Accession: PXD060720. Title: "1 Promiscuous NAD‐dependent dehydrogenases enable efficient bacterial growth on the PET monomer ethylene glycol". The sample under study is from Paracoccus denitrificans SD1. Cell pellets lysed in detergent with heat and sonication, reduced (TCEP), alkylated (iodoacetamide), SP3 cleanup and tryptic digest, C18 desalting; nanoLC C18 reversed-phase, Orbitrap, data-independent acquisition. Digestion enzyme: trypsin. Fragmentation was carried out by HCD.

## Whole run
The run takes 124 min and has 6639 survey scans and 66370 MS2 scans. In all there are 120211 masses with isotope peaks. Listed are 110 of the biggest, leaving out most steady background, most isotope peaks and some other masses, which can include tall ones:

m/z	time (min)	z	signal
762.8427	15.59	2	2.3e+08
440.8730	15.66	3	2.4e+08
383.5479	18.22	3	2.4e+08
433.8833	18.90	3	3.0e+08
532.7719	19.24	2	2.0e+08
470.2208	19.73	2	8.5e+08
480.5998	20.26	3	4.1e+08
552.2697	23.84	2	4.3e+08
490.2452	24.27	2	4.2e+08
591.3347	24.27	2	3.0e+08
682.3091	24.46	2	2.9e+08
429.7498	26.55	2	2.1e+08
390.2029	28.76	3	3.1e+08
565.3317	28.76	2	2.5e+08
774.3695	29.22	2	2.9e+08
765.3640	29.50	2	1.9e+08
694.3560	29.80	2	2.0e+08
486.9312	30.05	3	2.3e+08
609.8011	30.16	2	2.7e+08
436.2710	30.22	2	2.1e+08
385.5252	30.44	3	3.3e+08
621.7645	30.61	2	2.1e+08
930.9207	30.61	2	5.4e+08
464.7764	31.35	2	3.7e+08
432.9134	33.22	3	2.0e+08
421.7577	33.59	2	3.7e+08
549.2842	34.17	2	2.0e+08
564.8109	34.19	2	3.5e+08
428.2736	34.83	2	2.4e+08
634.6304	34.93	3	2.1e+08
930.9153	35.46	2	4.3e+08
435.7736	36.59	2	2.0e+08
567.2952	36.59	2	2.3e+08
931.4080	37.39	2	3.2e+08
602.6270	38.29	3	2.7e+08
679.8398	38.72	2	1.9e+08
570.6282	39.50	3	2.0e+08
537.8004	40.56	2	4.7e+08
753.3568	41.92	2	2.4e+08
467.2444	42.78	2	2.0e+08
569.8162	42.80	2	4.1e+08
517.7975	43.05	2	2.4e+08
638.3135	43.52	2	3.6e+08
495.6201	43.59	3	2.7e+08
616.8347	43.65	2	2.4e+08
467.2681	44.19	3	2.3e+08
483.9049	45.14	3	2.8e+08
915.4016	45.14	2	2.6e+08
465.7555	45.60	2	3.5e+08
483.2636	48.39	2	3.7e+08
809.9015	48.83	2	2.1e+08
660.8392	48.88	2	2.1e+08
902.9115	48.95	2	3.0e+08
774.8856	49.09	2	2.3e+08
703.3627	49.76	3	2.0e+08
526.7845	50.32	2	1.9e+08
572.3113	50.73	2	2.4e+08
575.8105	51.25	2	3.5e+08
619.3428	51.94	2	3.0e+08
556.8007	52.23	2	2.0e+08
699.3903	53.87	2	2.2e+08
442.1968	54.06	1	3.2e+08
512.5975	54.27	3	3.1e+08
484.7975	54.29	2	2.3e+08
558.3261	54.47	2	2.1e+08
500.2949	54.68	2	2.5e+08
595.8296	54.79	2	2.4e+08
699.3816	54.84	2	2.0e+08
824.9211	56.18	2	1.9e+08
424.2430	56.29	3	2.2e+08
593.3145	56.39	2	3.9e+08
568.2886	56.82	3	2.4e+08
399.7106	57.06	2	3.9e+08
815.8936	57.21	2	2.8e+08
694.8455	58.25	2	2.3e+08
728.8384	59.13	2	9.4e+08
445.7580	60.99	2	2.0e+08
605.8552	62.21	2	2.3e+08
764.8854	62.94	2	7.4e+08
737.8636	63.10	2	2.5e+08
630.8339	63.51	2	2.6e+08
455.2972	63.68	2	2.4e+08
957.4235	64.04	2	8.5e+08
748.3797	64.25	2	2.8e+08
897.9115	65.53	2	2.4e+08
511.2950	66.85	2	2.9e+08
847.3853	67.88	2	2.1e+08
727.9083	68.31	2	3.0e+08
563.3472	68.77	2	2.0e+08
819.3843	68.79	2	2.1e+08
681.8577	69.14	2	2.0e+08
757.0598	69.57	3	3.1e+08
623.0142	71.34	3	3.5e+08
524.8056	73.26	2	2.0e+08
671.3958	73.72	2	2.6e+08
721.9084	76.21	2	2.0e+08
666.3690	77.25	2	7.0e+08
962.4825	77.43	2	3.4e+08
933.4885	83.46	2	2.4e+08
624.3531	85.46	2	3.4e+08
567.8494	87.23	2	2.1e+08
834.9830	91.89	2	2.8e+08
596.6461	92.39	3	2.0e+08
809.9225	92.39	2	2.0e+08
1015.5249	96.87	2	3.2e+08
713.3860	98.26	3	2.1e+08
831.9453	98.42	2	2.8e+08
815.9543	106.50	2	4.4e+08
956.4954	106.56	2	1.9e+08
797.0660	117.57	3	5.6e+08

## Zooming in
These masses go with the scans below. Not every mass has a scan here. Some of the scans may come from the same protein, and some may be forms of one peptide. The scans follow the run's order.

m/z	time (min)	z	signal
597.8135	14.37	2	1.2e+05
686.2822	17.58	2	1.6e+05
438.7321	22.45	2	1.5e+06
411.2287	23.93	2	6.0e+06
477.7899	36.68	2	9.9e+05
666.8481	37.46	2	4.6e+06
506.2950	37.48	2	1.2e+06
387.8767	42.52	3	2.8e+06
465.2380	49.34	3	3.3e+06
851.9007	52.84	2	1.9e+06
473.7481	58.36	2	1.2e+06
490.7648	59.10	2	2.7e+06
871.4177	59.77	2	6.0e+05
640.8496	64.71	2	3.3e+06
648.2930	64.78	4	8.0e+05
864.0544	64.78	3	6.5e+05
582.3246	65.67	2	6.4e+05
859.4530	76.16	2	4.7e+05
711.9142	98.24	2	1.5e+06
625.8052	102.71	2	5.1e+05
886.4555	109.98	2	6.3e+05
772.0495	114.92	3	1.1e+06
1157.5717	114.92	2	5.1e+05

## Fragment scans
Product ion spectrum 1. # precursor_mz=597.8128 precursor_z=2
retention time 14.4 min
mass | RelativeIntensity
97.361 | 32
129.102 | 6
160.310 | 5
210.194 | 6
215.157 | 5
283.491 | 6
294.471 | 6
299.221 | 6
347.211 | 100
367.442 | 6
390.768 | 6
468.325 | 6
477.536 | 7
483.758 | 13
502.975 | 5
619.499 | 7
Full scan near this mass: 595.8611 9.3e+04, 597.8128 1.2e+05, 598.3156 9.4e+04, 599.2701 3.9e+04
Peak labels: nothing assigned
Matches: not identified

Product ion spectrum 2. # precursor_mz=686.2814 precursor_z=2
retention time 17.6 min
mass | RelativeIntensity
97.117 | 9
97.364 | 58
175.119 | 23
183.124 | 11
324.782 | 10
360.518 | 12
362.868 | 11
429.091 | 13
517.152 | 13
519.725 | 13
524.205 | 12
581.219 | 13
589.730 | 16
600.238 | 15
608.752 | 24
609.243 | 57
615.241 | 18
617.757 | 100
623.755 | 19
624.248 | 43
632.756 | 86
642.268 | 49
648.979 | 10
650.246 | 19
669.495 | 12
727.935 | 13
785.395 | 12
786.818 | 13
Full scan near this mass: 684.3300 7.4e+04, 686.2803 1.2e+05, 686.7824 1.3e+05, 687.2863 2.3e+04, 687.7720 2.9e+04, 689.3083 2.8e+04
Peak labels: nothing assigned
Matches: no confident match

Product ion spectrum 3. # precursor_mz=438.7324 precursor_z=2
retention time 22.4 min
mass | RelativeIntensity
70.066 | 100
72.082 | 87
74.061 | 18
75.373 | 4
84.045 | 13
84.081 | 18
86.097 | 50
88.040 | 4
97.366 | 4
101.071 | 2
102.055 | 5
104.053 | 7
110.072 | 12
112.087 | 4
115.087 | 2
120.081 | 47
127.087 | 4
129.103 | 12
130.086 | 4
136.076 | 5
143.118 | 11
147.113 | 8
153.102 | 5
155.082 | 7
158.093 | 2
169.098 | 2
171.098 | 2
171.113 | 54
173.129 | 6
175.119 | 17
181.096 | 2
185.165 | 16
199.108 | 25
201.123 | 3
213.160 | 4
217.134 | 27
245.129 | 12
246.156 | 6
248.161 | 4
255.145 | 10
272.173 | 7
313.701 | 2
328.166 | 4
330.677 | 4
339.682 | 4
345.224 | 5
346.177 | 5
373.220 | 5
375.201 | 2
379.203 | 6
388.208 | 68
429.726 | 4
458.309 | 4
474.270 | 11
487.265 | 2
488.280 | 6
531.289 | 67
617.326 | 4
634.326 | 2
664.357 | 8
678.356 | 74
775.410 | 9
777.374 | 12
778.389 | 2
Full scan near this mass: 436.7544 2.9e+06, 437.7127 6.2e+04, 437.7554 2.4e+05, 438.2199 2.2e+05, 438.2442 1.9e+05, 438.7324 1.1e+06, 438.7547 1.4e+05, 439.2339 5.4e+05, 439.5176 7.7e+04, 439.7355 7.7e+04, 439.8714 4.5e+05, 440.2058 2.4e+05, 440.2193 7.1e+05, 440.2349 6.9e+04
Peak labels: y1 +R 175.119, y2 +P 272.173, y3 +T 373.220, y4 +T 474.270, y5 +G 531.289, y6 +F 678.356, y6²⁺ 339.682, y7 +P 775.410, y7²⁺ 388.208, b2 +TP 199.108, b3 +F 346.177, y1-NH3 158.093, y2-NH3 255.145, y6-H2O²⁺ 330.677, y7-H2O²⁺ 379.203, b2-H2O 181.096, b3-H2O 328.166, a1 74.061, a2 171.113, parent-H2O²⁺ 429.726, PF-CO internal 217.134, PF internal 245.129, immonium P 70.066, immonium R-NH3 112.087, immonium F 120.081
Matches:
1. TPFGTTPR [confident]
Protein: Lipoprotein releasing system, transmembrane protein, LolC/E family (Pden_1840, A1B343)

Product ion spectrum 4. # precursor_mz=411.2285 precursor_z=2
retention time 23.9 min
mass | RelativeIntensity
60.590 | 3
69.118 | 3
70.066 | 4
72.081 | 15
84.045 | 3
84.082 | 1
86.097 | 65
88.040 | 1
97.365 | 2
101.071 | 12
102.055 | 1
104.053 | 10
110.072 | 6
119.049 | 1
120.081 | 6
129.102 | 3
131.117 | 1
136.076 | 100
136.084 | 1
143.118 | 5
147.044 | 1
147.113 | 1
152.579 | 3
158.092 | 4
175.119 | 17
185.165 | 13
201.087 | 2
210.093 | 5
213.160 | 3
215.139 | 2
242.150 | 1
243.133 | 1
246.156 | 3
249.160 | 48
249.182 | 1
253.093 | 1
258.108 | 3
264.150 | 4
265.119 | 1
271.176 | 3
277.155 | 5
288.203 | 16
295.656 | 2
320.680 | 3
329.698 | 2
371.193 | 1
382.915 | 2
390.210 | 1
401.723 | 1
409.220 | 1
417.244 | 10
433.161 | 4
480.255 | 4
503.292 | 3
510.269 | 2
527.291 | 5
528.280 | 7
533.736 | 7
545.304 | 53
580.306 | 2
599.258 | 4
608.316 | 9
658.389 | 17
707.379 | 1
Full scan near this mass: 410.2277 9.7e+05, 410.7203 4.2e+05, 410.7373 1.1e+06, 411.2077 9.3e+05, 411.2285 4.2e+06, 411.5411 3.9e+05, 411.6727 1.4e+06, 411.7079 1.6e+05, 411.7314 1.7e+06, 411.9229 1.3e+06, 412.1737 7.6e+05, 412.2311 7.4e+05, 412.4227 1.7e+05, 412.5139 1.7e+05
Peak labels: y1 +R 175.119, y2 +I 288.203, y3 +E 417.244, y4 +Y 580.306, b3 +GAL 242.150, y1-NH3 158.092, y2-NH3 271.176, a2 101.071, EI-CO internal 215.139, EI internal 243.133, LY-CO internal 249.160, LY internal 277.155, immonium E-H2O 84.045, immonium L/I 86.097, immonium E 102.055, immonium Y 136.076
Matches:
1. GALYEIR [possible]
2. GEALYLR [unlikely]
The evidence is split between these peptides.
Protein: Spermidine synthase (Pden_4725, A1BB92), if the peptide is right

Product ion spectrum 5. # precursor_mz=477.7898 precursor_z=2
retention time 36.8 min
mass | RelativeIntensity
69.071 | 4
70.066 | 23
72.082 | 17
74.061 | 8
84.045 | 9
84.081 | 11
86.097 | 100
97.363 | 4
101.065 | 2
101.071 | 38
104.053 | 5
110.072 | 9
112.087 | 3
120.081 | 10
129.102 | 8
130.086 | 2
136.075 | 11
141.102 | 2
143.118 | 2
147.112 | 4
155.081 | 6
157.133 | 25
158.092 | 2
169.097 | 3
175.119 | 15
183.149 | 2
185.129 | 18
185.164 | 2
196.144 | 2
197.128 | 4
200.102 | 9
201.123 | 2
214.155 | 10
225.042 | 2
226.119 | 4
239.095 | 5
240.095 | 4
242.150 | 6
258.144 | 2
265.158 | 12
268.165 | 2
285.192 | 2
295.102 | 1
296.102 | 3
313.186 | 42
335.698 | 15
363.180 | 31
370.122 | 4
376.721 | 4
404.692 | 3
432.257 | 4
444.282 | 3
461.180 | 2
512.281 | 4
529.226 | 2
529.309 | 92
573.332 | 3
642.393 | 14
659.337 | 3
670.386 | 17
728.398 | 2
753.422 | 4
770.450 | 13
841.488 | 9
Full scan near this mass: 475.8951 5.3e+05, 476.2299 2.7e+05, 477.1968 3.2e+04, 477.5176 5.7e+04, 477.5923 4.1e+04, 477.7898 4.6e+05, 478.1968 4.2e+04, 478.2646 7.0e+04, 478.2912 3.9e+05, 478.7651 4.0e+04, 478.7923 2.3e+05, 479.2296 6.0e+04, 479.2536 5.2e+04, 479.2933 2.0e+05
Peak labels: y1 +R 175.119, y4 +GVT 432.257, y5 +P 529.309, y5²⁺ 265.158, y6 +I 642.393, y7 +Q 770.450, y8 +A 841.488, b2 +IA 185.129, b3 +Q 313.186, y1-NH3 158.092, y5-NH3 512.281, y7-NH3 753.422, y7-H2O²⁺ 376.721, a2 157.133, a3 285.192, PG internal 155.081, AQ internal 200.102, VT internal 201.123, QI-CO internal 214.155, QI internal 242.150, GVT internal 258.144, IPG internal 268.165, immonium P 70.066, immonium V 72.082, immonium T 74.061, immonium Q-NH3 84.045, immonium L/I 86.097, immonium Q 101.071, immonium R-NH3 112.087
Matches:
1. IAQIPGVTR [confident]
Protein: Lipoprotein releasing system, transmembrane protein, LolC/E family (Pden_1840, A1B343)

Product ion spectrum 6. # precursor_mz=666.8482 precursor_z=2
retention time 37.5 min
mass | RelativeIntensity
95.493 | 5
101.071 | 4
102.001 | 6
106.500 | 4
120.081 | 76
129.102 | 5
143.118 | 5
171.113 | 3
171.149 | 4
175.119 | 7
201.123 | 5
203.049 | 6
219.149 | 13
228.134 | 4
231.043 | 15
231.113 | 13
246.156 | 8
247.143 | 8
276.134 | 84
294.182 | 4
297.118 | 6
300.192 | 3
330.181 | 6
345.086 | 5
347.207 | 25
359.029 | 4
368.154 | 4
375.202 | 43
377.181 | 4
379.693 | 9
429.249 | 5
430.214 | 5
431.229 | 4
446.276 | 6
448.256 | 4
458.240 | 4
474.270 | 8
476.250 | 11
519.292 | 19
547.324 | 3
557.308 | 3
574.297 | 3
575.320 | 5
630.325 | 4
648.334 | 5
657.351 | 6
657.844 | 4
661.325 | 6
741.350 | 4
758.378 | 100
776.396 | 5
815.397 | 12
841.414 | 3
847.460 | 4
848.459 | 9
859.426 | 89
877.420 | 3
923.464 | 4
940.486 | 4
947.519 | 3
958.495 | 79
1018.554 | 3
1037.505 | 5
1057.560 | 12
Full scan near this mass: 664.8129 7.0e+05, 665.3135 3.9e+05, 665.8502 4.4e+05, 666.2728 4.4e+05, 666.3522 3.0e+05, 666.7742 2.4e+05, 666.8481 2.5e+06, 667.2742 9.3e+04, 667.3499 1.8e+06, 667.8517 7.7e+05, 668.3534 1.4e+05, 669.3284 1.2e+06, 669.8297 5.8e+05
Peak labels: y1 +R 175.119, y2 +A 246.156, y5 +AQE 574.297, y6 +S 661.325, y7 +P 758.378, y7²⁺ 379.693, y8 +T 859.426, y8²⁺ 430.214, y10 +VV 1057.560, b3 +GAF 276.134, b4 +V 375.202, b5 +V 474.270, b6 +T 575.320, b10 958.495, y7-NH3 741.350, y8-H2O 841.414, b6-H2O 557.308, b10-H2O 940.486, a2 101.071, a4 347.207, a5 446.276, a6 547.324, parent-H2O²⁺ 657.844, VT internal 201.123, FV-CO internal 219.149, FV internal 247.143, VVT internal 300.192, immonium F 120.081
Matches:
1. GAFVVTPSAQEAR [confident]
Protein: Transcriptional regulator, GntR family (Pden_0680, A1AZU8)

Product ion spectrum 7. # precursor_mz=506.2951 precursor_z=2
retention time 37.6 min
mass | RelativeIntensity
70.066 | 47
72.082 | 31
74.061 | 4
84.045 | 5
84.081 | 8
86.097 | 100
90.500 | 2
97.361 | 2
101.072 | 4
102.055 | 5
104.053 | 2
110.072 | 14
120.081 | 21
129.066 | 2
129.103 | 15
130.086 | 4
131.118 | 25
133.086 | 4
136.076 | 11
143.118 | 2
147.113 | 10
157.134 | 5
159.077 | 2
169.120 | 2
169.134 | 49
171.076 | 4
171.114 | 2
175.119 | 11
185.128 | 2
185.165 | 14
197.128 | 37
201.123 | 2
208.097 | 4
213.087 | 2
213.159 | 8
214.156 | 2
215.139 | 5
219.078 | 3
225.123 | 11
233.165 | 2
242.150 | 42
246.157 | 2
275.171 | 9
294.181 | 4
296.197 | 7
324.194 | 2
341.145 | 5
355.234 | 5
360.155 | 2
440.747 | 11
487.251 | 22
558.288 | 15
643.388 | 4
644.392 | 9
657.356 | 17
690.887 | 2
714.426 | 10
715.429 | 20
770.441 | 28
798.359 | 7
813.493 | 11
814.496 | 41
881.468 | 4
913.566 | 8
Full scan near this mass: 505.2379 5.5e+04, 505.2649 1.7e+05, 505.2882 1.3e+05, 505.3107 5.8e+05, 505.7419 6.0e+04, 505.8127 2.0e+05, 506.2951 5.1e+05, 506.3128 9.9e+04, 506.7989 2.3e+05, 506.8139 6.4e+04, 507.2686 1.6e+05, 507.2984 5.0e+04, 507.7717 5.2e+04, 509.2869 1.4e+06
Peak labels: y1 +K 147.113, y3 +GA 275.171, y5 +PD 487.251, y6 +A 558.288, y7 +V 657.356, y8 +L 770.441, b2 +LQ 242.150, b3 +L 355.234, y1-H2O 129.103, y1-NH3 130.086, y2-NH3 201.123, y9-NH3 881.468, y9-H2O²⁺ 440.747, b2-NH3 225.123, a2 214.156, GA internal 129.066, VA-CO internal 143.118, VA internal 171.114, LV-CO internal 185.165, PD internal 213.087, LV internal 213.159, APDG internal 341.145, immonium P 70.066, immonium V 72.082, immonium Q-NH3 84.045, immonium K-NH3 84.081, immonium L/I 86.097, immonium Q 101.072
Matches:
1. LQLVAPDGAK [confident]
Protein: Lipoprotein releasing system, transmembrane protein, LolC/E family (Pden_1840, A1B343)

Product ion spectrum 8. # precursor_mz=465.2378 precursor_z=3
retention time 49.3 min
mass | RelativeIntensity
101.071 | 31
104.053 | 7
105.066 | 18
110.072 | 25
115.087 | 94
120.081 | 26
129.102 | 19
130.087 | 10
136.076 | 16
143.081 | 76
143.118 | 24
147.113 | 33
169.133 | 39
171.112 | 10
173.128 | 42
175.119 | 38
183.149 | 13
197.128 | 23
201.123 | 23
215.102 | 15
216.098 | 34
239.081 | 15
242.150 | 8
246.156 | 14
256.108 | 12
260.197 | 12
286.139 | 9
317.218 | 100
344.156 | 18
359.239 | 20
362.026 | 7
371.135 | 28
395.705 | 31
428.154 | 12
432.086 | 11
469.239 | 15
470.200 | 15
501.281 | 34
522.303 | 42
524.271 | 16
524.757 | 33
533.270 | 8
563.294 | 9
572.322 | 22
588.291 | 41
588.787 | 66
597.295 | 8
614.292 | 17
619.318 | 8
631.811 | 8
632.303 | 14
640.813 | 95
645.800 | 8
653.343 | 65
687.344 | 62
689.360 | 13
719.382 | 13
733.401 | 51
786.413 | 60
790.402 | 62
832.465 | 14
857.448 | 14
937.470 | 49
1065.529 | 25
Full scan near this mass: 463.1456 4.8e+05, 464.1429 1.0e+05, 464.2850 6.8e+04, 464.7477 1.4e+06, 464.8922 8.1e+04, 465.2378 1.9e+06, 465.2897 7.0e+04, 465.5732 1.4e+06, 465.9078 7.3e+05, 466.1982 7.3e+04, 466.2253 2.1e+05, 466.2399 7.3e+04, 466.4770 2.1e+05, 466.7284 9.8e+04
Peak labels: y1 +R 175.119, y2 +A 246.156, y3 +L 359.239, y4 +Y 522.303, y5 +M 653.343, y6 +H 790.402, y6²⁺ 395.705, y7 +F 937.470, y7²⁺ 469.239, y8 +Q 1065.529, y8²⁺ 533.270, y9²⁺ +Q 597.295, y10²⁺ +S 640.813, b2 +LS 201.123, y8-NH3²⁺ 524.757, y9-NH3²⁺ 588.787, y10-H2O²⁺ 631.811, y10-NH3²⁺ 632.303, a2 173.128, SQ internal 216.098, SQQ internal 344.156, immonium Q 101.071, immonium M 104.053, immonium H 110.072, immonium F 120.081, immonium Y 136.076
Matches:
1. LSQQFHMYLAR [confident]
Protein: Transcriptional regulator, GntR family (Pden_0680, A1AZU8)

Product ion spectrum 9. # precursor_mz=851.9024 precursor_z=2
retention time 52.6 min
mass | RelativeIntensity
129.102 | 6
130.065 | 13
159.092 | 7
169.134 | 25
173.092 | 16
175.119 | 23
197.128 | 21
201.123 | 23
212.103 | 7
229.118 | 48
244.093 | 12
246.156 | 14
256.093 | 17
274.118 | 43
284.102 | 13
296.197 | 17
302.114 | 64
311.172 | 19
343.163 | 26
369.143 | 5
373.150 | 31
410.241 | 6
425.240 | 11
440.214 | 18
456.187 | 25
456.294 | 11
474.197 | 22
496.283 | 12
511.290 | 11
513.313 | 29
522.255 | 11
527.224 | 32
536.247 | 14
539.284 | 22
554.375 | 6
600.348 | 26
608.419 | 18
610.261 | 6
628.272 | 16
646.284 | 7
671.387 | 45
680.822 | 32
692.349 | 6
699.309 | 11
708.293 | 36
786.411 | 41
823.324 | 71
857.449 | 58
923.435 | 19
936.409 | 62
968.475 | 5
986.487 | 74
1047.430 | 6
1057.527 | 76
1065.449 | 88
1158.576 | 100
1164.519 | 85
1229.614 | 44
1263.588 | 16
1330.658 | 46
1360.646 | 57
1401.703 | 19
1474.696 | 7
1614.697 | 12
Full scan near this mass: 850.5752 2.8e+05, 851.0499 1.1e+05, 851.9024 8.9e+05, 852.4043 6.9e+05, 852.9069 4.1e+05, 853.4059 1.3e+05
Peak labels: y1 +R 175.119, y2 +A 246.156, y4 +PI 456.294, y5 +G 513.313, y6 +S 600.348, y7 +A 671.387, y8 +D 786.411, y9 +A 857.449, y10 +E 986.487, y11 +A 1057.527, y12 +T 1158.576, y13 +A 1229.614, y14 +T 1330.658, y15 +A 1401.703, b2 +DW 302.114, b3 +A 373.150, b4 +T 474.197, b6 +AT 646.284, y5-NH3 496.283, y10-H2O 968.475, y15-H2O²⁺ 692.349, b2-H2O 284.102, b4-H2O 456.187, b5-H2O 527.224, b6-H2O 628.272, b7-H2O 699.309, a2 274.118, AT internal 173.092, immonium W 159.092
Matches:
1. DWATATAEADASGPIAR [confident]
Protein: Lytic transglycosylase, catalytic (Pden_0705, A1AZX3)
Probable co-eluting peptide: VENPVVELDGDEMTR, 2+, precursor 851.90. Ions: b2 229.118, b3 343.163, b4 440.214, y4 536.247, b5 539.284, y7 823.324, y8 936.409, y9 1065.449, y10 1164.519, y11 1263.588, y12 1360.646

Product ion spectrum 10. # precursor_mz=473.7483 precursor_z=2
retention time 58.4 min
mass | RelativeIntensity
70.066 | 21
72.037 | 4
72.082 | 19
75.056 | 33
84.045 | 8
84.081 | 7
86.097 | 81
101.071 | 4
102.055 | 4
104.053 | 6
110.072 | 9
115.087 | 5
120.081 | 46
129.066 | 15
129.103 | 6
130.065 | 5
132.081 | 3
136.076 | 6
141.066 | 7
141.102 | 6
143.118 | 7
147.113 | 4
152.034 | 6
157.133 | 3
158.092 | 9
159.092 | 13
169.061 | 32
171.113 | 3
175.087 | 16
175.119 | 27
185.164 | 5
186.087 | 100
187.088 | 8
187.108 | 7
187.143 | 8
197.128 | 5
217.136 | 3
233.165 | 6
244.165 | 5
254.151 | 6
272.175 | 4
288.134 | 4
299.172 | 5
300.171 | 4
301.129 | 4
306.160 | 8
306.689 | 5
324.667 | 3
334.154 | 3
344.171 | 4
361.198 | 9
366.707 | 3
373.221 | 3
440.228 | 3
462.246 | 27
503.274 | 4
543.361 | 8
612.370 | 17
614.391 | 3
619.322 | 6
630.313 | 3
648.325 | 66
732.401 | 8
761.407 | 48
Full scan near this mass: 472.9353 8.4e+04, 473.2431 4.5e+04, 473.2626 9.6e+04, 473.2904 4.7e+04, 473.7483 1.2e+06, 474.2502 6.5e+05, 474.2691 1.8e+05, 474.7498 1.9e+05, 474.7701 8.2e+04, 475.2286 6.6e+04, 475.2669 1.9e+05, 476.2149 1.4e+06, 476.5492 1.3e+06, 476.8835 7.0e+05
Peak labels: y1 +R 175.119, y2 +W 361.198, y3 +T 462.246, y4 +W 648.325, y4²⁺ 324.667, y5 +I 761.407, b2 +GQ 186.087, b3 +I 299.172, y2-NH3 344.171, y4-H2O 630.313, b2-NH3 169.061, a2 158.092, IW-CO internal 272.175, WT internal 288.134, IW internal 300.171, immonium Q-NH3 84.045, immonium L/I 86.097, immonium Q 101.071, immonium W 159.092
Matches:
1. GQIWTWR [confident]
Protein: Lipoprotein releasing system, transmembrane protein, LolC/E family (Pden_1840, A1B343)

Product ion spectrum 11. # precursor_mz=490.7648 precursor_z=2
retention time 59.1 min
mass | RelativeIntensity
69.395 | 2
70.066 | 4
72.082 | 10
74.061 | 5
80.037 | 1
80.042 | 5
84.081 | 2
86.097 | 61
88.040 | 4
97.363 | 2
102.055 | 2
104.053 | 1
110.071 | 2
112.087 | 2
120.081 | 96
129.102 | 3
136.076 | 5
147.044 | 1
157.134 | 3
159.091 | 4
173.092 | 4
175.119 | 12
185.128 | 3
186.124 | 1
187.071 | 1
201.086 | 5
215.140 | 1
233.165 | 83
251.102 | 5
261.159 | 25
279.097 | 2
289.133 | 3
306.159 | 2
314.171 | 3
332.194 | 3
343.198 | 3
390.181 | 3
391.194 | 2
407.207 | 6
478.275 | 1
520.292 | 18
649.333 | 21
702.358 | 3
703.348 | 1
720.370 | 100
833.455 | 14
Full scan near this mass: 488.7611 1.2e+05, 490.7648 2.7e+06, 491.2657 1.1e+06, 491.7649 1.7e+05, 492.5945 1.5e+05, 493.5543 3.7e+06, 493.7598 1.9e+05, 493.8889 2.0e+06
Peak labels: y1 +R 175.119, y2 +M 306.159, y3 +T 407.207, y4 +L 520.292, y5 +E 649.333, y6 +A 720.370, y7 +L 833.455, b2 +FL 261.159, b3 +A 332.194, y2-NH3 289.133, y3-NH3 390.181, y6-H2O 702.358, y6-NH3 703.348, a2 233.165, LA-CO internal 157.134, AE-CO internal 173.092, LA internal 185.128, AE internal 201.086, LT internal 215.140, LAE internal 314.171, immonium T 74.061, immonium L/I 86.097, immonium E 102.055, immonium M 104.053, immonium R-NH3 112.087, immonium F 120.081
Matches:
1. FLAELTMR [confident]
Protein: Transcriptional regulator, GntR family (Pden_0680, A1AZU8)

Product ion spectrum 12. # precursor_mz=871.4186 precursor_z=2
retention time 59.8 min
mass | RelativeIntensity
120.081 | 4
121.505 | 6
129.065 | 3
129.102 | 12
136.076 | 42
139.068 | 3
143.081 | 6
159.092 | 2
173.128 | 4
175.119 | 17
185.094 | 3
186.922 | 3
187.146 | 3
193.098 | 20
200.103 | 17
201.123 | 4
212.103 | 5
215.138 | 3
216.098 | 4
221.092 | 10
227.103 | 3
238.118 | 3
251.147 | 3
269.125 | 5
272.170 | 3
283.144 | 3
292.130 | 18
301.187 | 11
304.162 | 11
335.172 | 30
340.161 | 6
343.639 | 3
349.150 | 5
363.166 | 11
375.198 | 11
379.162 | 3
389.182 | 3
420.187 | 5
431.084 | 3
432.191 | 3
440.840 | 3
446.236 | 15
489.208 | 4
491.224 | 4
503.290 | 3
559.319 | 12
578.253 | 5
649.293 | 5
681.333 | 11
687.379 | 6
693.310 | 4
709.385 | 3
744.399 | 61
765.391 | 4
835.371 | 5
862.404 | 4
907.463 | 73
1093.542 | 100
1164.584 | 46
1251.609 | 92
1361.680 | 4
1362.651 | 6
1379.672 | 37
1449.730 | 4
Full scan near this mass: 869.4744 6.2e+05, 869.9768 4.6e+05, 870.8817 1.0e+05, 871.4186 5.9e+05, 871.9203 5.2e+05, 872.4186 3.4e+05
Peak labels: y1 +R 175.119, y2 +E 304.162, y3 +A 375.198, y4 +A 446.236, y5 +L 559.319, y6 +Q 687.379, y7 +G 744.399, y8 +Y 907.463, y9 +W 1093.542, y10 +A 1164.584, y11 +S 1251.609, y12 +Q 1379.672, b2 +AA 143.081, b3 +G 200.103, b4 +Y 363.166, b5 +Q 491.224, b6 +S 578.253, b7 +A 649.293, b8 +W 835.371, y12-NH3 1362.651, y12-H2O²⁺ 681.333, a4 335.172, AG internal 129.065, GY-CO internal 193.098, QS internal 216.098, GY internal 221.092, YQ internal 292.130, GYQ internal 349.150, YQS internal 379.162, AGYQ internal 420.187, immonium Y 136.076, immonium W 159.092
Matches:
1. AAGYQSAWYGQLAAER [confident]
Protein: Lytic transglycosylase, catalytic (Pden_0705, A1AZX3)

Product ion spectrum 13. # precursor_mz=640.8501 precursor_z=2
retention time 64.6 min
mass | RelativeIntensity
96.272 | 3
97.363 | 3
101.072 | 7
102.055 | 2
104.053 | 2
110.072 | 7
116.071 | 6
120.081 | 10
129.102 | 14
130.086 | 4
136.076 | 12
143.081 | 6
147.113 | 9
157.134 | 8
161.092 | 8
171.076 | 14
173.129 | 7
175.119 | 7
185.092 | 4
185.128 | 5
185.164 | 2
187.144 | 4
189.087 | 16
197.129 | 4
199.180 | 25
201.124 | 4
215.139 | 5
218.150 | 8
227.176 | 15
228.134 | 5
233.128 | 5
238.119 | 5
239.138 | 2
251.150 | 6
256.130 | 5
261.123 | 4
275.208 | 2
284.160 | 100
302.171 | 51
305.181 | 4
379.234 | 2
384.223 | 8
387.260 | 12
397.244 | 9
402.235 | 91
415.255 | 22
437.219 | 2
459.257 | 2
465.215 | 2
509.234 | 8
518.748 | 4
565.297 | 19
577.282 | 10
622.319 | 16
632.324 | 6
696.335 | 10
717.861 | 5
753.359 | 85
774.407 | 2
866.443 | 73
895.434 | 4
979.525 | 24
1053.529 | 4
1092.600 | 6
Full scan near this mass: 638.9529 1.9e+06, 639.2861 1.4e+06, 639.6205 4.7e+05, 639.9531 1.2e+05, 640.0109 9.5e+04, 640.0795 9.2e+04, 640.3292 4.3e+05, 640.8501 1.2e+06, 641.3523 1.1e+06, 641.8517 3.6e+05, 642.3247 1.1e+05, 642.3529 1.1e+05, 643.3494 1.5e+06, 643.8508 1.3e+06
Peak labels: y1 +K 147.113, y2 +A 218.150, y3 +S 305.181, y4 +P 402.235, y5 +Y 565.297, y6 +M 696.335, y7 +G 753.359, y8 +L 866.443, y9 +I 979.525, b2 +ST 189.087, b3 +L 302.171, b4 +I 415.255, y1-H2O 129.102, y1-NH3 130.086, y2-NH3 201.124, y4-H2O 384.223, b2-H2O 171.076, b3-H2O 284.160, b4-H2O 397.244, a2 161.092, a4 387.260, PS internal 185.092, TL-CO internal 187.144, TL-H2O internal 197.129, LI-CO internal 199.180, TL internal 215.139, LI internal 227.176, YP-CO internal 233.128, PSA-H2O internal 238.119, PSA internal 256.130, YP internal 261.123, LGMY internal 465.215, immonium M 104.053, immonium Y 136.076
Matches:
1. STLILGMYPSAK [confident]
Protein: Transcriptional regulator, GntR family (Pden_0680, A1AZU8)

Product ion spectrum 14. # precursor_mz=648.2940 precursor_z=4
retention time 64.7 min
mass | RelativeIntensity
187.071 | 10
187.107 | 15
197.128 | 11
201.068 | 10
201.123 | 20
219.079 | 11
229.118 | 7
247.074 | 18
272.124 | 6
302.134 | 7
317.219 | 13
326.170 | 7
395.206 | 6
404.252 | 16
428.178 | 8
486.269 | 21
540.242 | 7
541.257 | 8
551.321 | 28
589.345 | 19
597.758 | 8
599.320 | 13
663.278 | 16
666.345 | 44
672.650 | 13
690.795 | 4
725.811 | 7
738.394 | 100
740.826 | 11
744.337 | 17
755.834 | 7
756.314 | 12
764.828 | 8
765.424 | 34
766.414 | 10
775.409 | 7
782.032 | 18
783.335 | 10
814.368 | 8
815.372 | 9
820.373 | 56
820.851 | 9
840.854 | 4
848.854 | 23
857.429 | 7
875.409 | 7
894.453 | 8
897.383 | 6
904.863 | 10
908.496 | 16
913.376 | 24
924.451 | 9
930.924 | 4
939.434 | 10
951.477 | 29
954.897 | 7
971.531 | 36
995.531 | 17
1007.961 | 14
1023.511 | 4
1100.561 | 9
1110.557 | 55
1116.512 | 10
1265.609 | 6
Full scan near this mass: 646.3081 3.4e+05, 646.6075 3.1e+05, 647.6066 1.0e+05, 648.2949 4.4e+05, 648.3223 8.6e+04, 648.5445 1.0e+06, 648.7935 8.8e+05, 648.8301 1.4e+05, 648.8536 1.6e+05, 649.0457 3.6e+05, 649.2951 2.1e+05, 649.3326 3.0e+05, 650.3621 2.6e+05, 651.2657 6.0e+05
Peak labels: y3 +GLK 317.219, y4 +S 404.252, y5 +F 551.321, y6 +D 666.345, y8 +EV 894.453, y9 +G 951.477, y11 +WQ 1265.609, y16²⁺ 939.434, y17²⁺ +H 1007.961, y19³⁺ +SE 744.337, y20³⁺ +L 782.032, y21³⁺ +D 820.373, b2 +MD 247.074, b11²⁺ 663.278, b12²⁺ +W 756.314, b14²⁺ +QG 848.854, b15²⁺ +E 913.376, y16-NH3²⁺ 930.924, b15-NH3²⁺ 904.863, a2 219.079, GE internal 187.071, LS internal 201.123, DL internal 229.118
Matches:
1. MDLSEHEDRPDWQGEVDFSGLK [confident]
Protein: UPF0114 protein Pden_1880 (Pden_1880, A1B381)
Probable co-eluting peptide: VPEPVADPLGFR, 2+, precursor 648.85. Ions: b2 197.128, b3 326.170, y5 589.345, y7 775.409, y9 971.531

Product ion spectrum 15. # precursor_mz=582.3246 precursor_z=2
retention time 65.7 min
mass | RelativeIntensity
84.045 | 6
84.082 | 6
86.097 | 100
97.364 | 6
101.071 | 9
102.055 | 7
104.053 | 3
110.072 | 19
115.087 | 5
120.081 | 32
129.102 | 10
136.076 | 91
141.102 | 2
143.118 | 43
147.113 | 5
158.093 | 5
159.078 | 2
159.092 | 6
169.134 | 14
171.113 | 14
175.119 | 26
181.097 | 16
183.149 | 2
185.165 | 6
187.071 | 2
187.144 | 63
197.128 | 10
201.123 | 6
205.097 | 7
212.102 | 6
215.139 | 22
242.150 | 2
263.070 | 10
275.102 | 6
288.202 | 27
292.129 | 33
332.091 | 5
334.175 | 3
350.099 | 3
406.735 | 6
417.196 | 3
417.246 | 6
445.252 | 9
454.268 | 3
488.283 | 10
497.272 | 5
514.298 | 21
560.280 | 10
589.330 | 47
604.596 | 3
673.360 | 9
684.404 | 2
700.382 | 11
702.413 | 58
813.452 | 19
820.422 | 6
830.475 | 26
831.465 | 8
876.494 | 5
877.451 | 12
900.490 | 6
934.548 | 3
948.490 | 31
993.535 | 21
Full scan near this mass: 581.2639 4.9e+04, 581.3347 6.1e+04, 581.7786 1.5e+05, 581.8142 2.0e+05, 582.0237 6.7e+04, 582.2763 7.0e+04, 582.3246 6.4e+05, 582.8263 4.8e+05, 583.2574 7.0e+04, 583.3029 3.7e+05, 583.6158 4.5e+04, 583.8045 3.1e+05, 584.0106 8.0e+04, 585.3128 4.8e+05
Peak labels: y1 +R 175.119, y2 +L 288.202, y3 +E 417.246, y4 +A 488.283, y5 +T 589.330, y6 +L 702.413, y7 +Q 830.475, y8 +Y 993.535, y8²⁺ 497.272, b2 +GI 171.113, b3 +Y 334.175, y1-NH3 158.093, y6-H2O 684.404, y7-NH3 813.452, y7-H2O²⁺ 406.735, a2 143.118, LT-CO internal 187.144, LT-H2O internal 197.128, LT internal 215.139, QL internal 242.150, YQ internal 292.129, immonium E-H2O 84.045, immonium L/I 86.097, immonium Q 101.071, immonium E 102.055, immonium Y 136.076
Matches:
1. GIYQLTAELR [confident]
Protein: Lipoprotein releasing system, transmembrane protein, LolC/E family (Pden_1840, A1B343)

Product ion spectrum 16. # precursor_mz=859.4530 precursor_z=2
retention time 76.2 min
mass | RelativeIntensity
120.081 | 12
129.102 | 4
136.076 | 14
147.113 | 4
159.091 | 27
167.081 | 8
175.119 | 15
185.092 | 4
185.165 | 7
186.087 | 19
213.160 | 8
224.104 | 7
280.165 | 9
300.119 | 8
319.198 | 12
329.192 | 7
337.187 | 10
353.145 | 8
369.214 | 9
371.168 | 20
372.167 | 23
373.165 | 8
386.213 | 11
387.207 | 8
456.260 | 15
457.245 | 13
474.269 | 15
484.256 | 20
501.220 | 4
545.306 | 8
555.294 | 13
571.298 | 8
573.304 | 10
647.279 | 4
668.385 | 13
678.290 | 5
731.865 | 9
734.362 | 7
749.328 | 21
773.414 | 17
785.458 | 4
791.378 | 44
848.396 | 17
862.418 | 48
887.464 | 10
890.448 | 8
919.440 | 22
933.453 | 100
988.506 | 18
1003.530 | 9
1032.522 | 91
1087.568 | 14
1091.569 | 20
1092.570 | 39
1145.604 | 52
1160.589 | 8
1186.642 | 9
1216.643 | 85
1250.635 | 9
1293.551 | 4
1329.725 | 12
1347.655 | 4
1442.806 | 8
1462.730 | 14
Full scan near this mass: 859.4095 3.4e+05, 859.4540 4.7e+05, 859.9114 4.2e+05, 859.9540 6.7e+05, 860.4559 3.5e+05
Peak labels: y1 +R 175.119, y3 +PG 329.192, y4 +G 386.213, y5 +A 457.245, y6 +N 571.298, y7 +Y 734.362, y8 +G 791.378, y9 +A 862.418, y10 +A 933.453, y11 +V 1032.522, y12 +L 1145.604, y13 +A 1216.643, y14 +I 1329.725, b6 573.304, b8 +LV 785.458, b4-H2O 371.168, b5-H2O 484.256, b6-H2O 555.294, b7-H2O 668.385, a6 545.306, PS-H2O internal 167.081, PS internal 185.092, LV-CO internal 185.165, NA internal 186.087, LV internal 213.160, PSIA internal 369.214, immonium F 120.081, immonium Y 136.076
Matches:
1. FGPSIALVAAGYNAGPGR [confident]
Protein: Lytic transglycosylase, catalytic (Pden_0705, A1AZX3)

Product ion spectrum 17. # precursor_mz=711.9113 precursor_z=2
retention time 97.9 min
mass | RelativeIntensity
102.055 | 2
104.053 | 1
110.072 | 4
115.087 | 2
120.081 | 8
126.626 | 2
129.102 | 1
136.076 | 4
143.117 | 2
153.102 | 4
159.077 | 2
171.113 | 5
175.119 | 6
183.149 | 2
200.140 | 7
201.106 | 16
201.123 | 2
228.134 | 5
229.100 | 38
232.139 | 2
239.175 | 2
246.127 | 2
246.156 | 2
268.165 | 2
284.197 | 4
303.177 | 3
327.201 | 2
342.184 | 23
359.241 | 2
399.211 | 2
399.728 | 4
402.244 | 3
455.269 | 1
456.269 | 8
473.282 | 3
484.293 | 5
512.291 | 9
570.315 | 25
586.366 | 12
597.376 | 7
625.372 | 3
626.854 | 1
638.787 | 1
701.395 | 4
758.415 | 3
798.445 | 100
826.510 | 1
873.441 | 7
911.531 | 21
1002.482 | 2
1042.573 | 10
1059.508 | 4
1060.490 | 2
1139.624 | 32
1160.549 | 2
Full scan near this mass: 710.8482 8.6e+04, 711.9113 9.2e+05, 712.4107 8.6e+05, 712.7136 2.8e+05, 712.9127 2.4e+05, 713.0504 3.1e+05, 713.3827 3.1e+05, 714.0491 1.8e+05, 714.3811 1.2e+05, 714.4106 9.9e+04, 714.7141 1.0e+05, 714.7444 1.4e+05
Peak labels: y1 +R 175.119, y2 +G 232.139, y3 +A 303.177, y4 +V 402.244, y5 +A 473.282, y6 +L 586.366, y7 +D 701.395, y8 +P 798.445, y8²⁺ 399.728, y9 +L 911.531, y9²⁺ 456.269, y10 +M 1042.573, y11 +P 1139.624, y11²⁺ 570.315, y12²⁺ +L 626.854, b2 +LG 171.113, b3 +L 284.197, b5 +PM 512.291, b6 +L 625.372, b2-H2O 153.102, a2 143.117, a5 484.293, a6 597.376, PM-CO internal 201.106, VAG internal 228.134, PM internal 229.100, GLP internal 268.165, LPM internal 342.184, LPML internal 455.269, immonium M 104.053
Matches:
1. LGLPMLPDLAVAGR [confident]
Protein: Lytic transglycosylase, catalytic (Pden_0705, A1AZX3)

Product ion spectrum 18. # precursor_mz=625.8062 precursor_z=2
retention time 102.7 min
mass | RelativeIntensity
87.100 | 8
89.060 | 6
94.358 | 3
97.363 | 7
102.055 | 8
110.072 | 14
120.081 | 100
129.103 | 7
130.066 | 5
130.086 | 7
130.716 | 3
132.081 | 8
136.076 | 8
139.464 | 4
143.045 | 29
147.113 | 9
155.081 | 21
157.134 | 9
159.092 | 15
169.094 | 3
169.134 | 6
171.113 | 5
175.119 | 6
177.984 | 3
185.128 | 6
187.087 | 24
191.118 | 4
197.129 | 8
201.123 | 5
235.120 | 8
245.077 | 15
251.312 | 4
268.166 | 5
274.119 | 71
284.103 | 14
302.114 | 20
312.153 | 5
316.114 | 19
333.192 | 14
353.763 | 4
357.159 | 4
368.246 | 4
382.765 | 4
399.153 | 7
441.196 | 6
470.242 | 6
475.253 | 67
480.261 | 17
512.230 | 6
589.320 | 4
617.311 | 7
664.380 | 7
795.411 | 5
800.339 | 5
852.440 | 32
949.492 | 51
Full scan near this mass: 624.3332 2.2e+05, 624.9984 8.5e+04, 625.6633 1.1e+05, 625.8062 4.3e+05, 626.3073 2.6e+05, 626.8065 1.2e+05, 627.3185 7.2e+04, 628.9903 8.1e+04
Peak labels: y1 +K 147.113, y2 +W 333.192, y3 +F 480.261, y5 +AL 664.380, y6 +M 795.411, y7 +G 852.440, y8 +P 949.492, y8²⁺ 475.253, b2 +DW 302.114, y1-H2O 129.103, y1-NH3 130.086, b2-H2O 284.103, a2 274.119, PG internal 155.081, AL-CO internal 157.134, AL internal 185.128, PGMA internal 357.159, PGMAL internal 470.242, PGMALF internal 617.311, immonium F 120.081, immonium W 159.092
Matches:
1. DWPGMALFWK [confident]
Protein: Lytic transglycosylase, catalytic (Pden_0705, A1AZX3)

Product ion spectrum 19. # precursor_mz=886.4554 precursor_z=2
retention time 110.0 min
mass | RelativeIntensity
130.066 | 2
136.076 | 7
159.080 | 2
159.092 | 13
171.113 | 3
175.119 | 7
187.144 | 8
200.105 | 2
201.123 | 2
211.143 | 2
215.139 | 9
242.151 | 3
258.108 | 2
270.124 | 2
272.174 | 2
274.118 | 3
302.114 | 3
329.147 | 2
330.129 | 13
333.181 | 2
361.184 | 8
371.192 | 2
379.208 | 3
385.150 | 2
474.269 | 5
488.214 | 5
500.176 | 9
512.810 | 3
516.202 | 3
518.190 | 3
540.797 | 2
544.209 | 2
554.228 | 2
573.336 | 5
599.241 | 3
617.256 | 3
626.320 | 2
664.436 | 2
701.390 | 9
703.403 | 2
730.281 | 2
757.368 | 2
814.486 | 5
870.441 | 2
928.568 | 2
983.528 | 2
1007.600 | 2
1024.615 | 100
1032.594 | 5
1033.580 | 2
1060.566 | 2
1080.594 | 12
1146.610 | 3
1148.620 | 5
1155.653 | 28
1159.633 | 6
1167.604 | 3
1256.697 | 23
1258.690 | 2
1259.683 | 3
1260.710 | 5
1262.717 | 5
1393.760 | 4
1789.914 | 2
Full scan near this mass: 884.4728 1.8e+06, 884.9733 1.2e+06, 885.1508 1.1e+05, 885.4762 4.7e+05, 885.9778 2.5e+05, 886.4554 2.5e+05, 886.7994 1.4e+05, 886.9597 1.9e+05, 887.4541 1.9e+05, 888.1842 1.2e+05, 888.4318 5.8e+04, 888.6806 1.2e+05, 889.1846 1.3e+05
Peak labels: y1 +R 175.119, y3 +GE 361.184, y4 +L 474.269, y5 +V 573.336, y6 +Q 701.390, y7 +L 814.486, y9 +PL 1024.615, y9²⁺ 512.810, y10 +M 1155.653, y11 +T 1256.697, b3 +VDD 330.129, b4 +W 516.202, b5 +T 617.256, y9-NH3 1007.600, b5-H2O 599.241, b6-H2O 730.281, a4 488.214, LG internal 171.113, PL internal 211.143, LQ internal 242.151, DW-CO internal 274.118, DW internal 302.114, DDWT internal 518.190, PLLQVL internal 664.436, immonium W 159.092
Matches:
1. VDDWTMPLLQVLGER [confident]
Protein: Lipoprotein releasing system, transmembrane protein, LolC/E family (Pden_1840, A1B343)

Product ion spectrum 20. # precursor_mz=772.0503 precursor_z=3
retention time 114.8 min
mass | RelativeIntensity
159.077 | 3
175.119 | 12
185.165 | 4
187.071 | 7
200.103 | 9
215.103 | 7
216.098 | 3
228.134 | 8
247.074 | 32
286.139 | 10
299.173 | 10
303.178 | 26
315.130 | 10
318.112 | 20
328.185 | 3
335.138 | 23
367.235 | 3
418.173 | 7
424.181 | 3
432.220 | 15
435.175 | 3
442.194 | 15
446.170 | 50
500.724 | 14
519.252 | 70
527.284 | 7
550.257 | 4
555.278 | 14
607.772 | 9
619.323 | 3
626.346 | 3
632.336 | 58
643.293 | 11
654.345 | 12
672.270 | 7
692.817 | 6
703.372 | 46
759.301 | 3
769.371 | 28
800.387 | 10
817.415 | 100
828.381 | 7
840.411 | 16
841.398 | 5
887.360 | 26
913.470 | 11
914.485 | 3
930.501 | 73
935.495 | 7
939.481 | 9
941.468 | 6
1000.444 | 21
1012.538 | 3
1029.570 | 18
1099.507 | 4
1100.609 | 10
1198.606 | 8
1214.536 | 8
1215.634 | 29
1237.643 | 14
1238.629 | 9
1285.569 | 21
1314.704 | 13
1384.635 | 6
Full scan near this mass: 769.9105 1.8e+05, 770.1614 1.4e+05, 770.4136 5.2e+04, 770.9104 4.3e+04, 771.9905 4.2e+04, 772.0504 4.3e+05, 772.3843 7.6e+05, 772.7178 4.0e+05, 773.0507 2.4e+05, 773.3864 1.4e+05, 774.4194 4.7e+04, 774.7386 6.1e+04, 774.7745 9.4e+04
Peak labels: y1 +R 175.119, y2 +Q 303.178, y3 +E 432.220, y4 +S 519.252, y5 +I 632.336, y6 +A 703.372, y7 +N 817.415, y8 +L 930.501, y9 +V 1029.570, y10 +A 1100.609, y11 +D 1215.634, y12 +V 1314.704, b2 +MD 247.074, b3 +A 318.112, b4 +Q 446.170, b6 +PE 672.270, b7 +S 759.301, b8 +Q 887.360, b9 +I 1000.444, b10 +V 1099.507, b11 +D 1214.536, b12 +A 1285.569, b13 +V 1384.635, y7-NH3 800.387, y8-NH3 913.470, y9-NH3 1012.538, y11-NH3 1198.606, a4 418.173, DA-CO internal 159.077, DA internal 187.071, AQ internal 200.103, VD internal 215.103, SQ internal 216.098, LN internal 228.134, VDA internal 286.139, LNA internal 299.173, DAQ internal 315.130, IVD internal 328.185, QPES internal 442.194, PESQI internal 555.278, PESQIV internal 654.345
Matches:
1. MDAQPESQIVDAVLNAISEQR [confident]
Protein: Transcriptional regulator, GntR family (Pden_0680, A1AZU8)

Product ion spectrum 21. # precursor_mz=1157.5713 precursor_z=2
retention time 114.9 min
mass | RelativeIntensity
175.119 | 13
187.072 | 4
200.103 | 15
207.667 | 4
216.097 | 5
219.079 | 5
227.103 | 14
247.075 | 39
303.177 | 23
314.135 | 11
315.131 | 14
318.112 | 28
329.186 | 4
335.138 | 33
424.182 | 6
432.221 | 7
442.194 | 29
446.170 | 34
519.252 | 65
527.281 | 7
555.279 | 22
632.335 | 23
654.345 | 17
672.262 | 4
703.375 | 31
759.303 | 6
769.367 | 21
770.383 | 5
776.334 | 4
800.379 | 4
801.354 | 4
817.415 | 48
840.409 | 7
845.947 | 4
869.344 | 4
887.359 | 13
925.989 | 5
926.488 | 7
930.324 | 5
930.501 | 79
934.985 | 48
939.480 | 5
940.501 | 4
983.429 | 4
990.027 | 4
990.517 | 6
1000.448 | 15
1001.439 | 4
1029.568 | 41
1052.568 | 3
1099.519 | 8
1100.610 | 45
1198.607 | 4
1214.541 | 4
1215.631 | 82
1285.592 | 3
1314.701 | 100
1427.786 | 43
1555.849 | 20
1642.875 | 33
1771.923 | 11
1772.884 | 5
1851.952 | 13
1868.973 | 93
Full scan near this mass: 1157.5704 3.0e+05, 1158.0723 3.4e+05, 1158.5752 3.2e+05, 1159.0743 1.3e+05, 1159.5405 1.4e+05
The same neutral mass as scan 20, in a different charge state and at about the same time. Shared peaks include that scan's y5, y6, y7, y8, y9, y10, y11 and y12.
Peak labels: y1 +R 175.119, y2 +Q 303.177, y3 +E 432.221, y4 +S 519.252, y5 +I 632.335, y6 +A 703.375, y7 +N 817.415, y8 +L 930.501, y9 +V 1029.568, y10 +A 1100.610, y11 +D 1215.631, y12 +V 1314.701, y13 +I 1427.786, y14 +Q 1555.849, y15 +S 1642.875, y16 +E 1771.923, y17 +P 1868.973, y17²⁺ 934.985, b2 +MD 247.075, b3 +A 318.112, b4 +Q 446.170, b6 +PE 672.262, b7 +S 759.303, b8 +Q 887.359, b9 +I 1000.448, b10 +V 1099.519, b11 +D 1214.541, y11-NH3 1198.607, y17-NH3 1851.952, y17-H2O²⁺ 925.989, y17-NH3²⁺ 926.488, y18-NH3²⁺ 990.517, b8-H2O 869.344, a2 219.079, DA internal 187.072, AQ internal 200.103, SQ internal 216.097, PE internal 227.103, PES internal 314.135, DAQ internal 315.131, QPES internal 442.194, PESQI internal 555.279, PESQIV internal 654.345
Matches:
1. MDAQPESQIVDAVLNAISEQR [confident]
Protein: Transcriptional regulator, GntR family (Pden_0680, A1AZU8)

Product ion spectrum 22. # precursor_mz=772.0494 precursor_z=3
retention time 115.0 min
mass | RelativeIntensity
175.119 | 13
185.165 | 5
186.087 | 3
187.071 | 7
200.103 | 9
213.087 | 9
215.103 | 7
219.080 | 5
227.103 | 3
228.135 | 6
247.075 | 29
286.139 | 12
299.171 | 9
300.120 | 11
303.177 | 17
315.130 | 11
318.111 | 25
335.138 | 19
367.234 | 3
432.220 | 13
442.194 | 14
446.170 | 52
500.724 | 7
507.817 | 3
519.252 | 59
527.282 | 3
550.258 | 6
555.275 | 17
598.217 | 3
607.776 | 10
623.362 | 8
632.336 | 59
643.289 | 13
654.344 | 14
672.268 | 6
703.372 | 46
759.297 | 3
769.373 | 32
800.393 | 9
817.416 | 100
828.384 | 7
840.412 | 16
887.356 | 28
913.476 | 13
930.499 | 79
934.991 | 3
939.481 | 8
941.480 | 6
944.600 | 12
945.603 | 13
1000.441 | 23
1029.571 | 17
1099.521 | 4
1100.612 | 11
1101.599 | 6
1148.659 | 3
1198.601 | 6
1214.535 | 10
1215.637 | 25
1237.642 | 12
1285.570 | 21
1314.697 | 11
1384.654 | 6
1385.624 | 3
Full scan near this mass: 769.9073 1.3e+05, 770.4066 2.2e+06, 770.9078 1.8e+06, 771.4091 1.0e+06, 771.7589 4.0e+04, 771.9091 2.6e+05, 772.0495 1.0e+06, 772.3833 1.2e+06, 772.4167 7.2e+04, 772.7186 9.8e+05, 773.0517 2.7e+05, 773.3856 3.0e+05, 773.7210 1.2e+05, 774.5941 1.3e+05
Same neutral mass as scan 21, at another charge and at about the same time. Shared peaks include scan 21's y6, y7, y8, y9, y10, y11, y12 and y17²⁺.
Peak labels: y1 +R 175.119, y2 +Q 303.177, y3 +E 432.220, y4 +S 519.252, y5 +I 632.336, y6 +A 703.372, y7 +N 817.416, y8 +L 930.499, y9 +V 1029.571, y10 +A 1100.612, y11 +D 1215.637, y12 +V 1314.697, y17²⁺ 934.991, b2 +MD 247.075, b3 +A 318.111, b4 +Q 446.170, b6 +PE 672.268, b7 +S 759.297, b8 +Q 887.356, b9 +I 1000.441, b11 +VD 1214.535, b12 +A 1285.570, y7-NH3 800.393, y8-NH3 913.476, y11-NH3 1198.601, a2 219.080, NA internal 186.087, DA internal 187.071, AQ internal 200.103, VD internal 215.103, PE internal 227.103, LN internal 228.135, VDA internal 286.139, LNA internal 299.171, DAQ internal 315.130, QPES internal 442.194, PESQI internal 555.275, PESQIV internal 654.344
Matches:
1. MDAQPESQIVDAVLNAISEQR [confident]
Protein: Transcriptional regulator, GntR family (Pden_0680, A1AZU8)

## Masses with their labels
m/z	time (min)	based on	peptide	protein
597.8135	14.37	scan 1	unknown	-
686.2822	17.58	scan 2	unknown	-
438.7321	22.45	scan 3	TPFGTTPR	Lipoprotein releasing system, transmembrane protein, LolC/E family (A1B343)
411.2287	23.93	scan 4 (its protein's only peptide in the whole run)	GALYEIR (only a guess)	Spermidine synthase (A1BB92), if the peptide is right (rests on one peptide)
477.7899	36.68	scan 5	IAQIPGVTR	Lipoprotein releasing system, transmembrane protein, LolC/E family (A1B343)
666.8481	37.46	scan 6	GAFVVTPSAQEAR	Transcriptional regulator, GntR family (A1AZU8)
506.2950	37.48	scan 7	LQLVAPDGAK	Lipoprotein releasing system, transmembrane protein, LolC/E family (A1B343)
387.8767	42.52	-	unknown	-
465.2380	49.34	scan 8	LSQQFHMYLAR	Transcriptional regulator, GntR family (A1AZU8)
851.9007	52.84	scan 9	DWATATAEADASGPIAR	Lytic transglycosylase, catalytic (A1AZX3)
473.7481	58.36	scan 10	GQIWTWR	Lipoprotein releasing system, transmembrane protein, LolC/E family (A1B343)
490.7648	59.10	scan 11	FLAELTMR	Transcriptional regulator, GntR family (A1AZU8)
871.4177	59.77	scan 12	AAGYQSAWYGQLAAER	Lytic transglycosylase, catalytic (A1AZX3)
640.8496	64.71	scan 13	STLILGMYPSAK	Transcriptional regulator, GntR family (A1AZU8)
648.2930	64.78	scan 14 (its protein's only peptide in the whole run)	MDLSEHEDRPDWQGEVDFSGLK	UPF0114 protein Pden_1880 (A1B381) (rests on one peptide)
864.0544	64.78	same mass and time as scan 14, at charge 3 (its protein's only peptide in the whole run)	MDLSEHEDRPDWQGEVDFSGLK	UPF0114 protein Pden_1880 (A1B381) (rests on one peptide)
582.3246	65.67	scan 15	GIYQLTAELR	Lipoprotein releasing system, transmembrane protein, LolC/E family (A1B343)
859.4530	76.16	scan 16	FGPSIALVAAGYNAGPGR	Lytic transglycosylase, catalytic (A1AZX3)
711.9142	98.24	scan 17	LGLPMLPDLAVAGR	Lytic transglycosylase, catalytic (A1AZX3)
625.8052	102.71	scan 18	DWPGMALFWK	Lytic transglycosylase, catalytic (A1AZX3)
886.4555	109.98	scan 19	VDDWTMPLLQVLGER	Lipoprotein releasing system, transmembrane protein, LolC/E family (A1B343)
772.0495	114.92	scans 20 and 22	MDAQPESQIVDAVLNAISEQR	Transcriptional regulator, GntR family (A1AZU8)
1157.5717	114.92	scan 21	MDAQPESQIVDAVLNAISEQR	Transcriptional regulator, GntR family (A1AZU8)

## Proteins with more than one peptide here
- Scans 3, 5, 7, 10, 15 and 19: 6 peptides of Lipoprotein releasing system, transmembrane protein, LolC/E family (Pden_1840, A1B343). These scans cover residues 105-113, 184-201, 253-274 and 386-395 of its 433 residues.
- Scans 6, 8, 11, 13, 20, 21 and 22: 5 peptides of Transcriptional regulator, GntR family (Pden_0680, A1AZU8). These scans cover residues 1-21, 64-76, 127-137 and 147-166 of its 226 residues.
- Scans 9, 12, 16, 17 and 18: 5 peptides of Lytic transglycosylase, catalytic (Pden_0705, A1AZX3). These scans cover residues 42-58, 85-94, 370-399 and 570-587 of its 716 residues.